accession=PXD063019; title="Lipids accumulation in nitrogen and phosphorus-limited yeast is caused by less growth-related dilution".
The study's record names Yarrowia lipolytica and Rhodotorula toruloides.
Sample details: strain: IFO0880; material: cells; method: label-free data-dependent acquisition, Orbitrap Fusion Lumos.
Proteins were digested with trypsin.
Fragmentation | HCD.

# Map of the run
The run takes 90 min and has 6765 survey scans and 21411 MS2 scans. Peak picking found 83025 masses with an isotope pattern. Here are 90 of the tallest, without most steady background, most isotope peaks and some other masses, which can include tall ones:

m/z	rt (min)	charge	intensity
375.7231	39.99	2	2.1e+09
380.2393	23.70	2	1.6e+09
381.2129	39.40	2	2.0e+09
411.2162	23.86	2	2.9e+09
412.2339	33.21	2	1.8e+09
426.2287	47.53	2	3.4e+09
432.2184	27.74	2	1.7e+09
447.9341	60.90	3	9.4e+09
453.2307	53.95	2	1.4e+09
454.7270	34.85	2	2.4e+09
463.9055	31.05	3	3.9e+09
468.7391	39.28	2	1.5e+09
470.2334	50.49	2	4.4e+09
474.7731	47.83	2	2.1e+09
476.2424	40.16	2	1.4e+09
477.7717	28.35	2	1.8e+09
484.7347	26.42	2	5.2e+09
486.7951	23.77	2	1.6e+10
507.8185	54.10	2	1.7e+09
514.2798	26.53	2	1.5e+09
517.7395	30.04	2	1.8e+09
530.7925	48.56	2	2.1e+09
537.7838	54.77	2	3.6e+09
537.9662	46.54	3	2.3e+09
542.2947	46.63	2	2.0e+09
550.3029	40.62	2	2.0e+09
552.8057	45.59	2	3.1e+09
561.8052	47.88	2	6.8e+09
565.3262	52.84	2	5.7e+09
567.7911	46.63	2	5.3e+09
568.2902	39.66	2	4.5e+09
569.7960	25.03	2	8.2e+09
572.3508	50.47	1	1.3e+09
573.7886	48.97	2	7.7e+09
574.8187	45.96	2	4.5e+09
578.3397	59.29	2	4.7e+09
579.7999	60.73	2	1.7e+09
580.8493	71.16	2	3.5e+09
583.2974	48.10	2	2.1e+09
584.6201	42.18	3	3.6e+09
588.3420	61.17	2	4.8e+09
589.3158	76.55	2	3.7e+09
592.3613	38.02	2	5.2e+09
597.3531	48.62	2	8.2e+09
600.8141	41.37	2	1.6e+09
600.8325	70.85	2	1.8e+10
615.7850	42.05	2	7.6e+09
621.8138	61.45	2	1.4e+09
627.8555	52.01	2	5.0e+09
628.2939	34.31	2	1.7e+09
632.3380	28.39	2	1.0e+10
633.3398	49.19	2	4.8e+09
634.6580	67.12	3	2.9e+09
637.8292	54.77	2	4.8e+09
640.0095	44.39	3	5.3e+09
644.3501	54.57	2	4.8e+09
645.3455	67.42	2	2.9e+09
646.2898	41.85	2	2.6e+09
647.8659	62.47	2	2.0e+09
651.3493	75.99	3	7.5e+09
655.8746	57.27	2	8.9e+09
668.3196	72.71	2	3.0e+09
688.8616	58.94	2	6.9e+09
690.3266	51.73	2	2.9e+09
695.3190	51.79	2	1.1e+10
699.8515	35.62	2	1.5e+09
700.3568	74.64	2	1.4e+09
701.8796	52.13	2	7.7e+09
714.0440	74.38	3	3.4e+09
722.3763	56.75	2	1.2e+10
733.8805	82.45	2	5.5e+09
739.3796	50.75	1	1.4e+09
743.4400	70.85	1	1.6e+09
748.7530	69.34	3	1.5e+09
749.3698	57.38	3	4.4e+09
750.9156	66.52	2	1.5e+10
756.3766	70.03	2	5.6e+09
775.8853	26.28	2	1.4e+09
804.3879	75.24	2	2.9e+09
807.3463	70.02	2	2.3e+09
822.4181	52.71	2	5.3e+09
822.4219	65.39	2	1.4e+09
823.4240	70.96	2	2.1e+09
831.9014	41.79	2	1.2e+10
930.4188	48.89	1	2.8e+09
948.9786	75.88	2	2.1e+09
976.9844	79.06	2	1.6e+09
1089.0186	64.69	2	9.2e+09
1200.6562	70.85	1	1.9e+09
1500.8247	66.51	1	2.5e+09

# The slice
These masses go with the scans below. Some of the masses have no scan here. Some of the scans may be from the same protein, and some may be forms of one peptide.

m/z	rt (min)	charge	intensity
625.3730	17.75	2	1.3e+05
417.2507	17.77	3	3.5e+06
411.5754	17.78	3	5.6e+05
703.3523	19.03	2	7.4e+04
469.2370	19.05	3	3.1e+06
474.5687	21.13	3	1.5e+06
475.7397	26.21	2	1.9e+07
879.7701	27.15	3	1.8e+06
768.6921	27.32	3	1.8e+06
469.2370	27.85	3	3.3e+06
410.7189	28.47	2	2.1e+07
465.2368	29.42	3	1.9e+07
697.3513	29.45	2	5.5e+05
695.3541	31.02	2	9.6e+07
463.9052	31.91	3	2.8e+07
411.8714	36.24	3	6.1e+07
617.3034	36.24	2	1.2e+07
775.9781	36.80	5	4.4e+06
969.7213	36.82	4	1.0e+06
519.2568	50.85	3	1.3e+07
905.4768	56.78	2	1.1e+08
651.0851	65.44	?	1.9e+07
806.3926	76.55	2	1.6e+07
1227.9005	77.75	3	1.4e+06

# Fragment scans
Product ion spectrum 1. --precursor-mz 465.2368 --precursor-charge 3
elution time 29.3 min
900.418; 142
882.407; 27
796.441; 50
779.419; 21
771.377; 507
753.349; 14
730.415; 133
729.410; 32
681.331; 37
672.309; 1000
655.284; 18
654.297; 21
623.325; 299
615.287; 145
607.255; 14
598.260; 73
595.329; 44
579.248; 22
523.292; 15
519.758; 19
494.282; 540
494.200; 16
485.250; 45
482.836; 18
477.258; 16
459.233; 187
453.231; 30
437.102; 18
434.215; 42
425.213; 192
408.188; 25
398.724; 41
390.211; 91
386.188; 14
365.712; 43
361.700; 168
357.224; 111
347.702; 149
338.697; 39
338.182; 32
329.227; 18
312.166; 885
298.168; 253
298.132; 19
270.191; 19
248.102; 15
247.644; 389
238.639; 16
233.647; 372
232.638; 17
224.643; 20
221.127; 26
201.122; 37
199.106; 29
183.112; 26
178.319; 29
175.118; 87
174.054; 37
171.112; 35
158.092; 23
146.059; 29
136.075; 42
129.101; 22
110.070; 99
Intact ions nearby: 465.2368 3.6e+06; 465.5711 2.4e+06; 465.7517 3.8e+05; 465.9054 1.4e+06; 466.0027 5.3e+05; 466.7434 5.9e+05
Candidate: RLSHEVGW[+3.9949]SYR
P(correct): 90%
Source protein: 60S ribosomal protein l16 (Rt10032_c16g5625, A0A511KMK3)
Peaks accounted for: 110.070 [H immonium], 136.075 [Y immonium], 158.092 [y(1)-NH3], 175.118 [y(1)], 183.112 [LS-H2O internal], 201.122 [LS internal], 238.639 [b(4)-H2O 2+], 247.644 [b(4) 2+], 248.102 [GW[+3.9949] internal], 270.191 [b(2)], 312.166 [b(5) 2+], 329.227 [a(3)], 338.182 [y(2)], 357.224 [b(3)], 361.700 [b(6) 2+], 386.188 [y(6) 2+], 390.211 [b(7) 2+], 408.188 [y(3)-NH3], 425.213 [y(3)], 459.233 [parent-H2O 3+], 477.258 [b(4)-NH3], 485.250 [b(8) 2+], 494.282 [b(4)], 519.758 [b(9)-H2O 2+], 595.329 [a(5)], 598.260 [y(4)-NH3], 615.287 [y(4)], 623.325 [b(5)], 654.297 [y(5)-H2O], 655.284 [y(5)-NH3], 672.309 [y(5)], 771.377 [y(6)], 779.419 [b(7)], 882.407 [y(7)-H2O], 900.418 [y(7)]

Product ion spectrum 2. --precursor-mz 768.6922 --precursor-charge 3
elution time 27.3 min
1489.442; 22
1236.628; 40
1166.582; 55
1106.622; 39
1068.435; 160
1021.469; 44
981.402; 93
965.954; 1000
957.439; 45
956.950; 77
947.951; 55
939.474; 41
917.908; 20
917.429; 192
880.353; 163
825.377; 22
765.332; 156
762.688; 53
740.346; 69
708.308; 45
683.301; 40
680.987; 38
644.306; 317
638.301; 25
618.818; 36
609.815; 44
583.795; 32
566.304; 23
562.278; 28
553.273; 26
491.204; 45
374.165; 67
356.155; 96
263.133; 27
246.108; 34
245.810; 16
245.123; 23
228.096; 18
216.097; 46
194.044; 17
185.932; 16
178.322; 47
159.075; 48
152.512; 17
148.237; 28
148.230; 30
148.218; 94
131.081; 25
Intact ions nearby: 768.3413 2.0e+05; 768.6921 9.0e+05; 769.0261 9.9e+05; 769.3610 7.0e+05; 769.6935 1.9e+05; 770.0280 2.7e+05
Candidate: TGSQPPSRQPSISTN[+0.9840]GGGGGSMSR
P(correct): 99%
Source protein: non-specific serine/threonine protein kinase (FGENESH: predicted gene_9.472, A0A0K3CLD7)
Peaks accounted for: 131.081 [a(2)], 159.075 [b(2)], 216.097 [SQ internal], 228.096 [b(3)-H2O], 245.123 [y(2)-NH3], 246.108 [b(3)], 356.155 [b(4)-H2O], 374.165 [b(4)], 491.204 [y(11) 2+], 553.273 [b(11)-H2O 2+], 562.278 [b(11) 2+], 566.304 [PPSRQ internal], 609.815 [b(12)-H2O 2+], 618.818 [b(12) 2+], 683.301 [y(15) 2+], 708.308 [y(8)], 762.688 [parent-H2O 3+], 765.332 [y(9)], 825.377 [y(17) 2+], 880.353 [y(10)], 917.429 [y(19) 2+], 956.950 [y(20)-H2O 2+], 957.439 [y(20)-NH3 2+], 965.954 [y(20) 2+], 981.402 [y(11)], 1021.469 [y(21)-NH3 2+], 1068.435 [y(12)], 1236.628 [b(12)]

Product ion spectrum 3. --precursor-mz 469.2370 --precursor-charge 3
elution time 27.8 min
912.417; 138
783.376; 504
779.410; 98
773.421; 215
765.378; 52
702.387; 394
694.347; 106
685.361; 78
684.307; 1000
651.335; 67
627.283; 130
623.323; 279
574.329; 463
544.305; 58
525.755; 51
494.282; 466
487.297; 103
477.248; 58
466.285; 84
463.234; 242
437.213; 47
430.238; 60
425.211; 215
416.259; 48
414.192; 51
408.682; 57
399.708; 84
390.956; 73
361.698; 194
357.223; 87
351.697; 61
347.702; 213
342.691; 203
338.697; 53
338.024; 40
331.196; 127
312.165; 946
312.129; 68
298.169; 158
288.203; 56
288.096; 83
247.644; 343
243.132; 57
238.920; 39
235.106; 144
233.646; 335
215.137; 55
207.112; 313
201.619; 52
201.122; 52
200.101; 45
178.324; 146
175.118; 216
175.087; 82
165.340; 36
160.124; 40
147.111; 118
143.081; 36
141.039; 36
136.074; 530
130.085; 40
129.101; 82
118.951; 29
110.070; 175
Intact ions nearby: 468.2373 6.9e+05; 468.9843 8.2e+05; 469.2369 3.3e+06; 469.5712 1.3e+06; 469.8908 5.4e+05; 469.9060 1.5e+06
Against scan 1, the neutral mass is about 12.00 Da heavier. The peaks in common include scan 1's b(4), b(4) 2+, b(5), b(5) 2+, b(6) 2+, b(7), y(1) and y(3). Moved by the same mass: that scan's y(4) to 627.283, y(5) to 684.307, y(6) to 783.376, y(7) to 912.417.
Candidate: RLSHEVGW[+15.9949]SYR
P(correct): 90%
Source protein: 60S ribosomal protein l16 (Rt10032_c16g5625, A0A511KMK3)
Peaks accounted for: 110.070 [H immonium], 136.074 [Y immonium], 175.118 [y(1)], 201.122 [LS internal], 247.644 [b(4) 2+], 312.165 [b(5) 2+], 357.223 [b(3)], 361.698 [b(6) 2+], 425.211 [y(3)], 463.234 [parent-H2O 3+], 466.285 [a(4)], 477.248 [b(4)-NH3], 494.282 [b(4)], 525.755 [b(9)-H2O 2+], 623.323 [b(5)], 627.283 [y(4)], 684.307 [y(5)], 779.410 [b(7)], 783.376 [y(6)], 912.417 [y(7)]

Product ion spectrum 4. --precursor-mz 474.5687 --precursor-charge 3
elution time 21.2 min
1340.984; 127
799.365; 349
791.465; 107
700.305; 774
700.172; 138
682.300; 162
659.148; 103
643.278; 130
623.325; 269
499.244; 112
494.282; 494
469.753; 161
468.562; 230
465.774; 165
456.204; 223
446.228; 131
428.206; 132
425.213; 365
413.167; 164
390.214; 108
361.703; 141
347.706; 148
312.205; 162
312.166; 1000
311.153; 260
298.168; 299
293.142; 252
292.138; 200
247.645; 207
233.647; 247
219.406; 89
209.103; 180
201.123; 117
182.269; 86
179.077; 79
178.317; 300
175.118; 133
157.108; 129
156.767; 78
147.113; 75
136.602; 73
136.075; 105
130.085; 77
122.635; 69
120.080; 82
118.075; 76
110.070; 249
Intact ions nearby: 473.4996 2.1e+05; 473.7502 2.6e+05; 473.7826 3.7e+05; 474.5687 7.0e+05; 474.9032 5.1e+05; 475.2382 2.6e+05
Relative to scan 3, this peptide measures about 16.00 Da heavier. Shared peaks include that scan's b(4), b(4) 2+, b(5), b(5) 2+, b(6) 2+, y(1) and y(3). Shifted by that mass: that scan's y(4) to 643.278, y(5) to 700.305, y(6) to 799.365.
Candidate: RLSHEVGW[+31.9898]SYR
P(correct): 90%
Source protein: 60S ribosomal protein l16 (Rt10032_c16g5625, A0A511KMK3)
Peaks accounted for: 110.070 [H immonium], 136.075 [Y immonium], 157.108 [y(1)-H2O], 175.118 [y(1)], 201.123 [LS internal], 247.645 [b(4) 2+], 312.166 [b(5) 2+], 361.703 [b(6) 2+], 390.214 [b(7) 2+], 425.213 [y(3)], 468.562 [parent-H2O 3+], 494.282 [b(4)], 499.244 [b(8) 2+], 623.325 [b(5)], 643.278 [y(4)], 682.300 [y(5)-H2O], 700.305 [y(5)], 799.365 [y(6)]

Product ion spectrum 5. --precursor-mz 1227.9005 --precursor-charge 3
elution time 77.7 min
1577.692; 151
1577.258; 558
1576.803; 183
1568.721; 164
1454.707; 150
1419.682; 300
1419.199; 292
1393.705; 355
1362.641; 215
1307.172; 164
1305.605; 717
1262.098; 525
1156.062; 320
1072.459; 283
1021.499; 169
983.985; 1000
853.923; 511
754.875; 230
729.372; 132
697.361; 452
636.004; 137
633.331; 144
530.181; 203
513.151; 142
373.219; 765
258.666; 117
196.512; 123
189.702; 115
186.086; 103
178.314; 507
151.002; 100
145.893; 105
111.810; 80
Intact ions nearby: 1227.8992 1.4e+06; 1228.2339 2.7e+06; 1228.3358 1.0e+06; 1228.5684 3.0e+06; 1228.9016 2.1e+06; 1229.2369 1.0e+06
Candidate: NADNDPFANISPDMNVPYPTN[+0.9840]GAAPRPDQLDPTR
P(correct): 90%
Source protein: non-specific serine/threonine protein kinase (FGENESH: predicted gene_9.472, A0A0K3CLD7)
Peaks accounted for: 186.086 [b(2)], 373.219 [y(3)], 513.151 [b(5)-NH3], 530.181 [b(5)], 633.331 [y(11) 2+], 697.361 [y(13) 2+], 754.875 [y(14) 2+], 853.923 [y(16) 2+], 983.985 [y(18) 2+], 1072.459 [b(10)], 1156.062 [y(21) 2+], 1262.098 [y(23) 2+], 1305.605 [y(24) 2+], 1393.705 [y(13)], 1419.199 [y(26) 2+], 1454.707 [y(27) 2+]

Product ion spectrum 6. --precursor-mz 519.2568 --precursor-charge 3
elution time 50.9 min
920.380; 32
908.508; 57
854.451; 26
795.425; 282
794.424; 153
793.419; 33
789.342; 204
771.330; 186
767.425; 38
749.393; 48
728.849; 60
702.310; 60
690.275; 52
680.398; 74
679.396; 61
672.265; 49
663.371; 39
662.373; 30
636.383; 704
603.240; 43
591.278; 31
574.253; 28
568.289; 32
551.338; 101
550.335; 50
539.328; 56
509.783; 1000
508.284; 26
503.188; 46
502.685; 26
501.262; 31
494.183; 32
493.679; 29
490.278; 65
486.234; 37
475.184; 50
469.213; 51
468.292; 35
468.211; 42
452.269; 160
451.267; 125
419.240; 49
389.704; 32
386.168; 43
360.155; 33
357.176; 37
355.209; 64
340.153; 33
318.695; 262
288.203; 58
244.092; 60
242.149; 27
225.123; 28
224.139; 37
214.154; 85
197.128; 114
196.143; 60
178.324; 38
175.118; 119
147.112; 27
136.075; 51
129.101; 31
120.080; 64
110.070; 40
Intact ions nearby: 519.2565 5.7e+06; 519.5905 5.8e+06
Candidate: VPFDDQSMPALHAK
P(correct): 99%
Source protein: non-specific serine/threonine protein kinase (FGENESH: predicted gene_9.472, A0A0K3CLD7)
Peaks accounted for: 110.070 [H immonium], 120.080 [F immonium], 129.101 [y(1)-H2O], 147.112 [y(1)], 197.128 [b(2)], 318.695 [y(6) 2+], 355.209 [y(3)], 360.155 [PFD internal], 419.240 [PALH internal], 451.267 [y(4)-NH3], 468.292 [y(4)], 475.184 [PFDD internal], 486.234 [y(13) 3+], 490.278 [PALHA internal], 539.328 [y(5)], 574.253 [b(5)], 603.240 [PFDDQ internal], 636.383 [y(6)], 690.275 [PFDDQS internal], 702.310 [b(6)], 728.849 [y(13) 2+], 767.425 [y(7)], 771.330 [b(7)-H2O], 789.342 [b(7)], 854.451 [y(8)], 920.380 [b(8)]

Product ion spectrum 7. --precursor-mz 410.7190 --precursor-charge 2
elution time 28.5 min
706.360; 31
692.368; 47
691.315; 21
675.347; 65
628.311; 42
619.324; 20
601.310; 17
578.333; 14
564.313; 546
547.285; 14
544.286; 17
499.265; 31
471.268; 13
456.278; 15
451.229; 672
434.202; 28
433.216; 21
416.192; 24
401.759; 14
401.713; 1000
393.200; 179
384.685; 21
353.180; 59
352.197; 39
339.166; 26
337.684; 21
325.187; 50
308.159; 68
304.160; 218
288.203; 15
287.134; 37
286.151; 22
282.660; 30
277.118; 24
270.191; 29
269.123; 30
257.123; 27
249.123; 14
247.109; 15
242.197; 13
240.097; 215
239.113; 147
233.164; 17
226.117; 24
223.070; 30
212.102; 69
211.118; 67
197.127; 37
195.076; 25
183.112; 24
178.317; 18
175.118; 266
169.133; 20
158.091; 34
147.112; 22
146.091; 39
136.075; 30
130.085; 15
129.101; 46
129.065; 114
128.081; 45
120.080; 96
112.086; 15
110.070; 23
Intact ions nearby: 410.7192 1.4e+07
Candidate: AGGALFER
P(correct): 45%
Lower-ranked matches: AGGAFLER 30%; other 25%
These differ by one swap of neighbours.
Peaks accounted for (top candidate): 112.086 [R-NH3 immonium], 120.080 [F immonium], 129.065 [b(2)], 158.091 [a(3)], 175.118 [y(1)], 239.113 [b(4)-H2O], 249.123 [FE-CO internal], 257.123 [b(4)], 277.118 [FE internal], 282.660 [y(4) 2+], 286.151 [y(2)-H2O], 287.134 [y(2)-NH3], 304.160 [y(2)], 337.684 [y(6)-H2O 2+], 352.197 [b(5)-H2O], 401.713 [parent-H2O 2+], 433.216 [y(3)-H2O], 434.202 [y(3)-NH3], 451.229 [y(3)], 499.265 [b(6)-H2O], 547.285 [y(4)-NH3], 564.313 [y(4)], 628.311 [b(7)-H2O], 675.347 [y(6)-NH3], 692.368 [y(6)]

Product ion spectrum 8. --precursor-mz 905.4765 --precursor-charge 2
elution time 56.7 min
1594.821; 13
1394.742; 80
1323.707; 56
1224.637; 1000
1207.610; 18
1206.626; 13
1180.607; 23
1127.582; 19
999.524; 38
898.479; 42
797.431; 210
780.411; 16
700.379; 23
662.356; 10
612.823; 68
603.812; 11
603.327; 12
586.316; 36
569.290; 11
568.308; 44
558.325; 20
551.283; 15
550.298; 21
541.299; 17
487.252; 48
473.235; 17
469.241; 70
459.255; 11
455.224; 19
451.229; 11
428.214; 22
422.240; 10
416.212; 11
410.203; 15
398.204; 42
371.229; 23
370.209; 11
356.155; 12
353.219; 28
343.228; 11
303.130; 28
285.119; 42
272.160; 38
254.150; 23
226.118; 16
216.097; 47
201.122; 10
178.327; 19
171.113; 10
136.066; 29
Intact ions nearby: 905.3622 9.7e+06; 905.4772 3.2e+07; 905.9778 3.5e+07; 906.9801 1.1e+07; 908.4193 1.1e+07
Candidate: SQSIAVPQTTPPPPSFR
P(correct): 99%
Source protein: non-specific serine/threonine protein kinase (FGENESH: predicted gene_9.472, A0A0K3CLD7)
Peaks accounted for: 171.113 [AV internal], 201.122 [SI internal], 216.097 [b(2)], 226.118 [PQ internal], 254.150 [SIA-H2O internal], 272.160 [SIA internal], 285.119 [b(3)-H2O], 303.130 [b(3)], 371.229 [SIAV internal], 398.204 [b(4)-H2O], 416.212 [b(4)], 428.214 [PQTT internal], 459.255 [a(5)], 469.241 [b(5)-H2O], 487.252 [b(5)], 558.325 [a(6)], 568.308 [b(6)-H2O], 569.290 [b(6)-NH3], 586.316 [b(6)], 603.327 [y(5)], 603.812 [y(11)-H2O 2+], 612.823 [y(11) 2+], 662.356 [y(12) 2+], 700.379 [y(6)], 780.411 [y(7)-NH3], 797.431 [y(7)], 898.479 [y(8)], 999.524 [y(9)], 1127.582 [y(10)], 1206.626 [y(11)-H2O], 1224.637 [y(11)], 1323.707 [y(12)], 1394.742 [y(13)]

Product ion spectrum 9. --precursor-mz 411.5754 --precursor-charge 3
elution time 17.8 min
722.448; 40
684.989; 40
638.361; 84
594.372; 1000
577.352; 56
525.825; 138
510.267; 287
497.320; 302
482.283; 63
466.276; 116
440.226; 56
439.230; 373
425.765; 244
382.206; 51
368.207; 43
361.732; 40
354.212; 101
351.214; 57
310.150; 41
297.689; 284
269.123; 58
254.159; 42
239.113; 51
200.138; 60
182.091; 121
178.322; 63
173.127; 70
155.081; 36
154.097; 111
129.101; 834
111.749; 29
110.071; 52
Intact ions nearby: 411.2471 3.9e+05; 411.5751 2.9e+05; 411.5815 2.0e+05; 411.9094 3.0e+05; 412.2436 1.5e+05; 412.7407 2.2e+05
Candidate: [-17.0265]-QASLGAKPPRPK
P(correct): 90%
Source protein: non-specific serine/threonine protein kinase (FGENESH: predicted gene_9.472, A0A0K3CLD7)
Peaks accounted for: 129.101 [y(1)-H2O], 155.081 [a(2)], 200.138 [AK internal], 254.159 [PR internal], 297.689 [y(5) 2+], 351.214 [PPR internal], 354.212 [GAKP internal], 361.732 [y(6) 2+], 425.765 [y(8) 2+], 497.320 [y(4)], 525.825 [y(10) 2+], 594.372 [y(5)]

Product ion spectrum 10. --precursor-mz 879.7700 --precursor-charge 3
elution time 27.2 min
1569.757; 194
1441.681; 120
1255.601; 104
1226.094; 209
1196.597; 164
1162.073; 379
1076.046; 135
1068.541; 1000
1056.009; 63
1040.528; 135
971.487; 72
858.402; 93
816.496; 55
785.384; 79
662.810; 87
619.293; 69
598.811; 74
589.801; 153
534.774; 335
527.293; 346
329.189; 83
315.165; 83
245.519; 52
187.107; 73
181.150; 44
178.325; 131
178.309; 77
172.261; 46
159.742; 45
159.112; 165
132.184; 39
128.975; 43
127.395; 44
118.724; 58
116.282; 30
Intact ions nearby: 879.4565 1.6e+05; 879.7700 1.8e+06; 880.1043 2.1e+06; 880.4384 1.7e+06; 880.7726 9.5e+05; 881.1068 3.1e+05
Candidate: SVQGDAGSRPGTAGTVQPSTQQPPASR
P(correct): 90%
Source protein: non-specific serine/threonine protein kinase (FGENESH: predicted gene_9.472, A0A0K3CLD7)
Peaks accounted for: 159.112 [a(2)], 187.107 [b(2)], 315.165 [b(3)], 527.293 [y(5)], 534.774 [y(10) 2+], 589.801 [y(11)-H2O 2+], 662.810 [b(15)-H2O 2+], 785.384 [b(17) 2+], 858.402 [b(9)], 971.487 [y(9)], 1040.528 [y(21) 2+], 1056.009 [b(22) 2+], 1068.541 [y(10)], 1076.046 [y(22) 2+], 1162.073 [y(24) 2+], 1196.597 [y(11)], 1226.094 [y(25) 2+], 1569.757 [b(17)]

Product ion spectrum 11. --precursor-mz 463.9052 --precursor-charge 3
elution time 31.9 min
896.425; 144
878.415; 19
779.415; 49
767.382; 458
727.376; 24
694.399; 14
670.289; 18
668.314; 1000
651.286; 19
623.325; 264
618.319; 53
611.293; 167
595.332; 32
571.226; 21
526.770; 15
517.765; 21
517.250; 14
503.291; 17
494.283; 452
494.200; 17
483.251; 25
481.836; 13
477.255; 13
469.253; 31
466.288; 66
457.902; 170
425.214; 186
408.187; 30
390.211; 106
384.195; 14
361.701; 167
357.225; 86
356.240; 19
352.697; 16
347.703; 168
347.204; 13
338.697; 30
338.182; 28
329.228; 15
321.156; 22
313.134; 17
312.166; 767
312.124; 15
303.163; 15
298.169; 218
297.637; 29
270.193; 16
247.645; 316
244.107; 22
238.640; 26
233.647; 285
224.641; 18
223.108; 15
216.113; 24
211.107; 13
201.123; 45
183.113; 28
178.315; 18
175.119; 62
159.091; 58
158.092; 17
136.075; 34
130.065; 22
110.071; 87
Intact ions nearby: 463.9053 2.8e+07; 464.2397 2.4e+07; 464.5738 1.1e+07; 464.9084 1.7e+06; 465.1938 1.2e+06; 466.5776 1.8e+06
Against scan 1, this peptide measures about 3.99 Da lighter. The peaks in common include that scan's b(5), b(5) 2+, b(6) 2+, b(7), b(7) 2+, y(1), y(2) and y(3). Shifted by that mass, divided by the ion's charge: that scan's b(8) 2+ to 483.251, y(4) to 611.293, y(5) to 668.314, y(6) to 767.382, y(6) 2+ to 384.195.
Candidate: RLSHEVGWSYR
P(correct): 99%
Source protein: 60S ribosomal protein l16 (Rt10032_c16g5625, A0A511KMK3)
Peaks accounted for: 110.071 [H immonium], 136.075 [Y immonium], 158.092 [y(1)-NH3], 159.091 [W immonium], 175.119 [y(1)], 183.113 [LS-H2O internal], 201.123 [LS internal], 216.113 [GW-CO internal], 238.640 [b(4)-H2O 2+], 244.107 [GW internal], 247.645 [b(4) 2+], 270.193 [b(2)], 297.637 [y(4)-NH3 2+], 303.163 [b(5)-H2O 2+], 312.166 [b(5) 2+], 321.156 [y(2)-NH3], 329.228 [a(3)], 338.182 [y(2)], 352.697 [b(6)-H2O 2+], 357.225 [b(3)], 361.701 [b(6) 2+], 384.195 [y(6) 2+], 390.211 [b(7) 2+], 408.187 [y(3)-NH3], 425.214 [y(3)], 457.902 [parent-H2O 3+], 466.288 [a(4)], 477.255 [b(4)-NH3], 483.251 [b(8) 2+], 494.200 [GWSY internal], 494.283 [b(4)], 517.250 [y(8) 2+], 517.765 [b(9)-H2O 2+], 526.770 [b(9) 2+], 595.332 [a(5)], 611.293 [y(4)], 623.325 [b(5)], 651.286 [y(5)-NH3], 668.314 [y(5)], 767.382 [y(6)], 779.415 [b(7)], 878.415 [y(7)-H2O], 896.425 [y(7)]

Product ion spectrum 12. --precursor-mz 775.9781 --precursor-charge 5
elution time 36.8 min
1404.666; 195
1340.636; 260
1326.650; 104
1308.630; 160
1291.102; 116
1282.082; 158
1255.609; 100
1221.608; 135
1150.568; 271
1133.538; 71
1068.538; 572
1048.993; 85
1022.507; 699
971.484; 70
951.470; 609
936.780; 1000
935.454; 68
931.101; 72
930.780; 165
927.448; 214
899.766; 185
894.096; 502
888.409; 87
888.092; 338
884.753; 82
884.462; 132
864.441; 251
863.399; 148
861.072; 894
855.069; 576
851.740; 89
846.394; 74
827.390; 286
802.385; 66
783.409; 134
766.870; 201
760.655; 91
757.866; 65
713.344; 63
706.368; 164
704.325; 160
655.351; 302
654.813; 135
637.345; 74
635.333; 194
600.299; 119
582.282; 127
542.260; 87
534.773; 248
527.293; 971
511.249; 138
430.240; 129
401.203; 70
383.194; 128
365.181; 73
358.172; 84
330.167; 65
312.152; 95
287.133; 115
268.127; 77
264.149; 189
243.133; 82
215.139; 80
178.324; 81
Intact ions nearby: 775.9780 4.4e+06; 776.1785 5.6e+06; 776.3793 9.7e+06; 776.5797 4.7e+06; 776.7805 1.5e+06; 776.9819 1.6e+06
Compared with scan 10, the neutral mass is about 1238.57 Da heavier. Recurring here: that scan's y(5), y(9), y(10) and y(10) 2+. Moved by the same mass, divided by the ion's charge: scan 10's b(17) 2+ to 1404.666 (b(29) 2+ here).
Candidate: ASSSSFHTPLSHSVQGDAGSRPGTAGTVQPSTQQPPASR
P(correct): 90%
Source protein: non-specific serine/threonine protein kinase (FGENESH: predicted gene_9.472, A0A0K3CLD7)
Peaks accounted for: 264.149 [y(5) 2+], 287.133 [GTAG internal], 358.172 [TQQ internal], 430.240 [y(4)], 527.293 [y(5)], 534.773 [y(10) 2+], 542.260 [PSTQQ internal], 637.345 [y(6)-H2O], 655.351 [y(6)], 713.344 [b(14) 2+], 783.409 [y(7)], 827.390 [b(26) 3+], 861.072 [b(27) 3+], 863.399 [b(17) 2+], 884.462 [y(8)], 894.096 [b(28) 3+], 936.780 [b(29) 3+], 971.484 [y(9)], 1048.993 [b(21) 2+], 1068.538 [y(10)], 1291.102 [b(27) 2+], 1340.636 [b(28) 2+], 1404.666 [b(29) 2+]

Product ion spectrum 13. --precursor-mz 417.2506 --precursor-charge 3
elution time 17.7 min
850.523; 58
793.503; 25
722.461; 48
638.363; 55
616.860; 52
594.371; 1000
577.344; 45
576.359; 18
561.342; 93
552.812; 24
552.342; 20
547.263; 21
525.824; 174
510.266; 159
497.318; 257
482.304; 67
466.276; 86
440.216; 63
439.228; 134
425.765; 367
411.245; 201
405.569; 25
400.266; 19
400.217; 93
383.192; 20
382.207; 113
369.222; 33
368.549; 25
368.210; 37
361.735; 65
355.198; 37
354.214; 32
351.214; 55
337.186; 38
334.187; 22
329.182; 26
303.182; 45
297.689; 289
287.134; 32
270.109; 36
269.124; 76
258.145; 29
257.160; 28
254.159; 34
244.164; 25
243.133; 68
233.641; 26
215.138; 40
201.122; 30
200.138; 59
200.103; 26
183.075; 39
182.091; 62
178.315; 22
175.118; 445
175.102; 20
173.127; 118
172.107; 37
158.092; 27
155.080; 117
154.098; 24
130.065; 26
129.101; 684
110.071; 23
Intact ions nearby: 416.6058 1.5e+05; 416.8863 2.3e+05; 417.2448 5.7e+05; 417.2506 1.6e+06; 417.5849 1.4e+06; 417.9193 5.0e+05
Relative to scan 9, the neutral mass is about 17.03 Da heavier. Shared peaks include scan 9's y(4), y(5), y(5) 2+, y(6) 2+, y(8) 2+ and y(10) 2+.
Candidate: QASLGAKPPRPK
P(correct): 99%
Source protein: non-specific serine/threonine protein kinase (FGENESH: predicted gene_9.472, A0A0K3CLD7)
Peaks accounted for: 129.101 [y(1)-H2O], 172.107 [a(2)], 173.127 [SL-CO internal], 182.091 [b(2)-H2O], 183.075 [b(2)-NH3], 200.103 [b(2)], 200.138 [AK internal], 201.122 [SL internal], 244.164 [y(2)], 254.159 [PR internal], 257.160 [GAK internal], 258.145 [SLG internal], 269.124 [b(3)-H2O], 270.109 [b(3)-NH3], 287.134 [b(3)], 297.689 [y(5) 2+], 329.182 [ASLG internal], 351.214 [PPR internal], 354.214 [GAKP internal], 361.735 [y(6) 2+], 368.210 [b(8)-H2O 2+], 382.207 [b(4)-H2O], 383.192 [b(4)-NH3], 400.217 [b(4)], 400.266 [y(3)], 411.245 [parent-H2O 3+], 425.765 [y(8) 2+], 439.228 [b(5)-H2O], 440.216 [b(5)-NH3], 482.304 [y(9) 2+], 497.318 [y(4)], 510.266 [b(6)-H2O], 525.824 [y(10) 2+], 552.342 [y(11)-H2O 2+], 561.342 [y(11) 2+], 577.344 [y(5)-NH3], 594.371 [y(5)], 638.363 [b(7)-H2O], 722.461 [y(6)], 793.503 [y(7)], 850.523 [y(8)]

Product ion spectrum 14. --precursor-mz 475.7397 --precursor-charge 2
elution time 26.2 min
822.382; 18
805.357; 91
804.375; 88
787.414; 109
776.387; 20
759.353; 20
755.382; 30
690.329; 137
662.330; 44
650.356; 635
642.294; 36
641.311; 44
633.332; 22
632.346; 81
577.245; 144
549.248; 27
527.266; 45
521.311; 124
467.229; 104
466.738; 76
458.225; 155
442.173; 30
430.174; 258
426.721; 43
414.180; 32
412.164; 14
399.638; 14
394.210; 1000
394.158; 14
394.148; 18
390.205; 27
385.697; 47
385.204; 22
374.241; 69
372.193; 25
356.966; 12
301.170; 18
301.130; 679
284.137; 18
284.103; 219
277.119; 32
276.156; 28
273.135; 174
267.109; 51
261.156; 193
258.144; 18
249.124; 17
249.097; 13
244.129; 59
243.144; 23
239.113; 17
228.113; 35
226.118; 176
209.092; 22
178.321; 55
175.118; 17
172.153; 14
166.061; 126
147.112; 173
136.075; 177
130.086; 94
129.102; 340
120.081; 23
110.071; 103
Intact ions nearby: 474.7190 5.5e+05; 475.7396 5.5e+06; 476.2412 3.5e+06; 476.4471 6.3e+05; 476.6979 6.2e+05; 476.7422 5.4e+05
Candidate: YHEFLNK
P(correct): 99%
Source protein: 60S ribosomal protein l16 (Rt10032_c16g5625, A0A511KMK3)
Peaks accounted for: 110.071 [H immonium], 120.081 [F immonium], 129.102 [y(1)-H2O], 130.086 [y(1)-NH3], 136.075 [Y immonium], 147.112 [y(1)], 239.113 [HE-CO internal], 243.144 [y(2)-H2O], 244.129 [y(2)-NH3], 249.124 [EF-CO internal], 261.156 [y(2)], 267.109 [HE internal], 273.135 [a(2)], 277.119 [EF internal], 301.130 [b(2)], 372.193 [EFL-H2O internal], 374.241 [y(3)], 385.204 [y(6)-H2O 2+], 385.697 [y(6)-NH3 2+], 390.205 [EFL internal], 394.210 [y(6) 2+], 412.164 [b(3)-H2O], 414.180 [HEF internal], 430.174 [b(3)], 466.738 [parent-H2O 2+], 467.229 [parent-NH3 2+], 521.311 [y(4)], 527.266 [HEFL internal], 549.248 [a(4)], 577.245 [b(4)], 632.346 [y(5)-H2O], 633.332 [y(5)-NH3], 650.356 [y(5)], 662.330 [a(5)], 690.329 [b(5)], 787.414 [y(6)], 804.375 [b(6)]

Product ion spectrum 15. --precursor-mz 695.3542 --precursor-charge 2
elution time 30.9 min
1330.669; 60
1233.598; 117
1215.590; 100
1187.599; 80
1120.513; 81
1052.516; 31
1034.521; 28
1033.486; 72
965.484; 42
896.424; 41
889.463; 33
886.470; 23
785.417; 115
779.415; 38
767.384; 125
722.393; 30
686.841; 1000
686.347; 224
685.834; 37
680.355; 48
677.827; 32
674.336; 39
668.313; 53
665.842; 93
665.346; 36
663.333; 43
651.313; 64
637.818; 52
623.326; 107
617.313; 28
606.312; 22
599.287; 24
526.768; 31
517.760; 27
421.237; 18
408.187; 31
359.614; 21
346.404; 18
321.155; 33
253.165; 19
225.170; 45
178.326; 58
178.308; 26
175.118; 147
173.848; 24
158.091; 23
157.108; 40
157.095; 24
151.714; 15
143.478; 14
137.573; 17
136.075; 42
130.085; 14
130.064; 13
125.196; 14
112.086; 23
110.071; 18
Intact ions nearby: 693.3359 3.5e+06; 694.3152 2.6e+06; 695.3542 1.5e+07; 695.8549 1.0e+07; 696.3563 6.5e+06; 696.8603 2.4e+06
Same neutral mass as scan 11, in a different charge state. Recurring here: scan 11's b(5), b(7), b(9) 2+, y(1), y(5), y(6) and y(7).
Candidate: RLSHEVGWSYR
P(correct): 99%
Source protein: 60S ribosomal protein l16 (Rt10032_c16g5625, A0A511KMK3)
Peaks accounted for: 110.071 [H immonium], 112.086 [R-NH3 immonium], 136.075 [Y immonium], 157.095 [VG internal], 157.108 [y(1)-H2O], 158.091 [y(1)-NH3], 175.118 [y(1)], 253.165 [b(2)-NH3], 321.155 [y(2)-NH3], 408.187 [y(3)-NH3], 517.760 [b(9)-H2O 2+], 526.768 [b(9) 2+], 599.287 [b(10)-H2O 2+], 623.326 [b(5)], 668.313 [y(5)], 686.347 [parent-H2O 2+], 686.841 [parent-NH3 2+], 722.393 [b(6)], 767.384 [y(6)], 779.415 [b(7)], 896.424 [y(7)], 965.484 [b(8)], 1033.486 [y(8)], 1034.521 [b(9)-H2O], 1052.516 [b(9)], 1120.513 [y(9)], 1187.599 [a(10)], 1215.590 [b(10)], 1233.598 [y(10)]

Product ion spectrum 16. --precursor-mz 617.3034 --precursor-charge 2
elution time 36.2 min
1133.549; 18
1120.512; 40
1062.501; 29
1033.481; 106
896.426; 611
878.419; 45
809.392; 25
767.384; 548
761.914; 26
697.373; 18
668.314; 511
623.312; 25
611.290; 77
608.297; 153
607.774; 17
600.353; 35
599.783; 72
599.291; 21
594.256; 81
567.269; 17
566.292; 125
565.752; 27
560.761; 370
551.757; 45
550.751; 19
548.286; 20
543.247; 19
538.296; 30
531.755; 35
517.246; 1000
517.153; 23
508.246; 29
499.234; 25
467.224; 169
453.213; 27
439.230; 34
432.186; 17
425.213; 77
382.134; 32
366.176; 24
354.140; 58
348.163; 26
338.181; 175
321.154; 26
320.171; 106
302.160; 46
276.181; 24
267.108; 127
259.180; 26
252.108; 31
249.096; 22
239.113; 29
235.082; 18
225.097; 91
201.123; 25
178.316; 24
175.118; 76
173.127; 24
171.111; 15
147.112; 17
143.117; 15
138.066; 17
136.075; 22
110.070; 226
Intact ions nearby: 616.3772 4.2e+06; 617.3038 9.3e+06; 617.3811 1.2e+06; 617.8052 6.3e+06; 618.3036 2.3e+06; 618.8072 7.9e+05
Against scan 11, the neutral mass is about 156.10 Da lighter. Shared peaks include that scan's y(1), y(3), y(4), y(5), y(6) and y(8) 2+. Moved by the same mass: scan 11's b(3) to 201.123 (b(2) here), b(4) to 338.181 (b(3) here), b(5) to 467.224 (b(4) here), b(7) to 623.312 (b(6) here).
Candidate: LSHEVGWSYR
P(correct): 99%
Source protein: 60S ribosomal protein l16 (Rt10032_c16g5625, A0A511KMK3)
Peaks accounted for: 110.070 [H immonium], 136.075 [Y immonium], 173.127 [a(2)], 175.118 [y(1)], 201.123 [b(2)], 225.097 [SH internal], 239.113 [HE-CO internal], 249.096 [HE-H2O internal], 267.108 [HE internal], 320.171 [b(3)-H2O], 321.154 [y(2)-NH3], 338.181 [b(3)], 348.163 [HEV-H2O internal], 354.140 [SHE internal], 366.176 [HEV internal], 425.213 [y(3)], 439.230 [a(4)], 467.224 [b(4)], 517.246 [y(8) 2+], 538.296 [a(5)], 548.286 [b(5)-H2O], 551.757 [y(9)-H2O 2+], 560.761 [y(9) 2+], 566.292 [b(5)], 608.297 [parent-H2O 2+], 611.290 [y(4)], 623.312 [b(6)], 668.314 [y(5)], 767.384 [y(6)], 809.392 [b(7)], 878.419 [b(8)-H2O], 896.426 [b(8)], 1033.481 [y(8)], 1120.512 [y(9)]

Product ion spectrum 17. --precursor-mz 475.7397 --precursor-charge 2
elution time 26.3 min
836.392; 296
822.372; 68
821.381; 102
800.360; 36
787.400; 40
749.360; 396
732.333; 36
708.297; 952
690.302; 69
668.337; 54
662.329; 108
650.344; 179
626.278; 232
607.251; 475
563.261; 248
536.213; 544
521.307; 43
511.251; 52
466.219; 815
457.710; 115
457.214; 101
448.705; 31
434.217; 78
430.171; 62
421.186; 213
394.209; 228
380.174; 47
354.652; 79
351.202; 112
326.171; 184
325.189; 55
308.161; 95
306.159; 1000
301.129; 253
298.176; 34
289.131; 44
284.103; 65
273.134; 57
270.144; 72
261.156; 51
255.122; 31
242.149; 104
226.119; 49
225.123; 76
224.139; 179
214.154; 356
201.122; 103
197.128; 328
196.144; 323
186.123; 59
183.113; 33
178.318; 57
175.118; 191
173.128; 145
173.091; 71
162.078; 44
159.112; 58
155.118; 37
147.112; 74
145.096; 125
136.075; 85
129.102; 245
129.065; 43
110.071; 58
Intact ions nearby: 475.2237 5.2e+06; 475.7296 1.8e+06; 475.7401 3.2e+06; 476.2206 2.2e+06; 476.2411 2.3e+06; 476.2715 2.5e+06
Same precursor as scan 14 and at about the same time. Recurring here: scan 14's b(2), b(3), y(1), y(2), y(4), y(5), y(6) and y(6) 2+.
Candidate: YHEFLNK
P(correct): 90%
Source protein: 60S ribosomal protein l16 (Rt10032_c16g5625, A0A511KMK3)
Peaks accounted for: 110.071 [H immonium], 129.102 [y(1)-H2O], 136.075 [Y immonium], 147.112 [y(1)], 261.156 [y(2)], 273.134 [a(2)], 301.129 [b(2)], 394.209 [y(6) 2+], 430.171 [b(3)], 521.307 [y(4)], 650.344 [y(5)], 787.400 [y(6)]

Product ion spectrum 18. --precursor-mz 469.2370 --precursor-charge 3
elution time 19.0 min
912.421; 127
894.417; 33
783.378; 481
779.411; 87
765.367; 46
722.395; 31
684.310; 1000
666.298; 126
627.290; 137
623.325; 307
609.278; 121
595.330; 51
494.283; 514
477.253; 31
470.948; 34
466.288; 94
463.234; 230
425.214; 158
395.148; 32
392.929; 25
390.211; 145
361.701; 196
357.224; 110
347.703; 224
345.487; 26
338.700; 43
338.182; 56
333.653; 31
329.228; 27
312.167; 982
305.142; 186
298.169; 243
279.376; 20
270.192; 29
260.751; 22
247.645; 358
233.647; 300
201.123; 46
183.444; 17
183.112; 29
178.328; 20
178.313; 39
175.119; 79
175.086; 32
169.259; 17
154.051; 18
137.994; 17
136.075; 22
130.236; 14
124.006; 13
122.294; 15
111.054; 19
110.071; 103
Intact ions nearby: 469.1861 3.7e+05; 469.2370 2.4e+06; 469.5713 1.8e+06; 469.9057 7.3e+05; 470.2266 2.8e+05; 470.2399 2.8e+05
The same precursor as scan 3, but 9 min earlier. Recurring here: scan 3's b(6) 2+, b(7), y(1), y(3), y(4), y(5), y(6) and y(7).
Candidate: RLSHEVGW[+15.9949]SYR
P(correct): 90%
Source protein: 60S ribosomal protein l16 (Rt10032_c16g5625, A0A511KMK3)
Peaks accounted for: 110.071 [H immonium], 136.075 [Y immonium], 175.119 [y(1)], 183.112 [LS-H2O internal], 201.123 [LS internal], 247.645 [b(4) 2+], 270.192 [b(2)], 305.142 [y(4)-H2O 2+], 312.167 [b(5) 2+], 329.228 [a(3)], 333.653 [y(5)-H2O 2+], 338.182 [y(2)], 357.224 [b(3)], 361.701 [b(6) 2+], 390.211 [b(7) 2+], 425.214 [y(3)], 463.234 [parent-H2O 3+], 466.288 [a(4)], 477.253 [b(4)-NH3], 494.283 [b(4)], 595.330 [a(5)], 609.278 [y(4)-H2O], 623.325 [b(5)], 627.290 [y(4)], 666.298 [y(5)-H2O], 684.310 [y(5)], 722.395 [b(6)], 765.367 [y(6)-H2O], 779.411 [b(7)], 783.378 [y(6)], 894.417 [y(7)-H2O], 912.421 [y(7)]

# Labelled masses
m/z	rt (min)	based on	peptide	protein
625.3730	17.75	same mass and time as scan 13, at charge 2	QASLGAKPPRPK	non-specific serine/threonine protein kinase (A0A0K3CLD7)
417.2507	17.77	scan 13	QASLGAKPPRPK	non-specific serine/threonine protein kinase (A0A0K3CLD7)
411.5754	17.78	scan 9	[-17.0265]-QASLGAKPPRPK	non-specific serine/threonine protein kinase (A0A0K3CLD7)
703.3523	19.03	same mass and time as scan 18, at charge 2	RLSHEVGW[+15.9949]SYR	60S ribosomal protein l16 (A0A511KMK3)
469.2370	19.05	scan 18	RLSHEVGW[+15.9949]SYR	60S ribosomal protein l16 (A0A511KMK3)
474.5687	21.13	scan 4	RLSHEVGW[+31.9898]SYR	60S ribosomal protein l16 (A0A511KMK3)
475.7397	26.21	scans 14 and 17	YHEFLNK	60S ribosomal protein l16 (A0A511KMK3)
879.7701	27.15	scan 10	SVQGDAGSRPGTAGTVQPSTQQPPASR	non-specific serine/threonine protein kinase (A0A0K3CLD7)
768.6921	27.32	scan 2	TGSQPPSRQPSISTN[+0.9840]GGGGGSMSR	non-specific serine/threonine protein kinase (A0A0K3CLD7)
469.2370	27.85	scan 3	RLSHEVGW[+15.9949]SYR	60S ribosomal protein l16 (A0A511KMK3)
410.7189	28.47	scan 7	AGGALFER (only a guess)	-
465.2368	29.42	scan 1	RLSHEVGW[+3.9949]SYR	60S ribosomal protein l16 (A0A511KMK3)
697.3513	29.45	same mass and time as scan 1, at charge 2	RLSHEVGW[+3.9949]SYR	60S ribosomal protein l16 (A0A511KMK3)
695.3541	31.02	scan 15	RLSHEVGWSYR	60S ribosomal protein l16 (A0A511KMK3)
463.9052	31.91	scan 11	RLSHEVGWSYR	60S ribosomal protein l16 (A0A511KMK3)
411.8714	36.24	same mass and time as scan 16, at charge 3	LSHEVGWSYR	60S ribosomal protein l16 (A0A511KMK3)
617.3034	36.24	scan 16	LSHEVGWSYR	60S ribosomal protein l16 (A0A511KMK3)
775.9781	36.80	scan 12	ASSSSFHTPLSHSVQGDAGSRPGTAGTVQPSTQQPPASR	non-specific serine/threonine protein kinase (A0A0K3CLD7)
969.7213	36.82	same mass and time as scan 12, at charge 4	ASSSSFHTPLSHSVQGDAGSRPGTAGTVQPSTQQPPASR	non-specific serine/threonine protein kinase (A0A0K3CLD7)
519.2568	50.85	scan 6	VPFDDQSMPALHAK	non-specific serine/threonine protein kinase (A0A0K3CLD7)
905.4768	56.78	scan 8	SQSIAVPQTTPPPPSFR	non-specific serine/threonine protein kinase (A0A0K3CLD7)
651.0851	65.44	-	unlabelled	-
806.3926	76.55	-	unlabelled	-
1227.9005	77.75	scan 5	NADNDPFANISPDMNVPYPTN[+0.9840]GAAPRPDQLDPTR	non-specific serine/threonine protein kinase (A0A0K3CLD7)

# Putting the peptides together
- Scans 1, 3, 4, 11, 14, 15, 16, 17 and 18: 3 peptides of 60S ribosomal protein l16 (Rt10032_c16g5625, A0A511KMK3). These scans cover residues 73-79 and 160-170 of its 220 residues.
- Scans 2, 5, 6, 8, 9, 10, 12 and 13: 7 peptides of non-specific serine/threonine protein kinase (FGENESH: predicted gene_9.472, A0A0K3CLD7). These scans cover residues 421-437, 487-510, 786-799, 971-1004, 1332-1343 and 1528-1566 of its 1627 residues.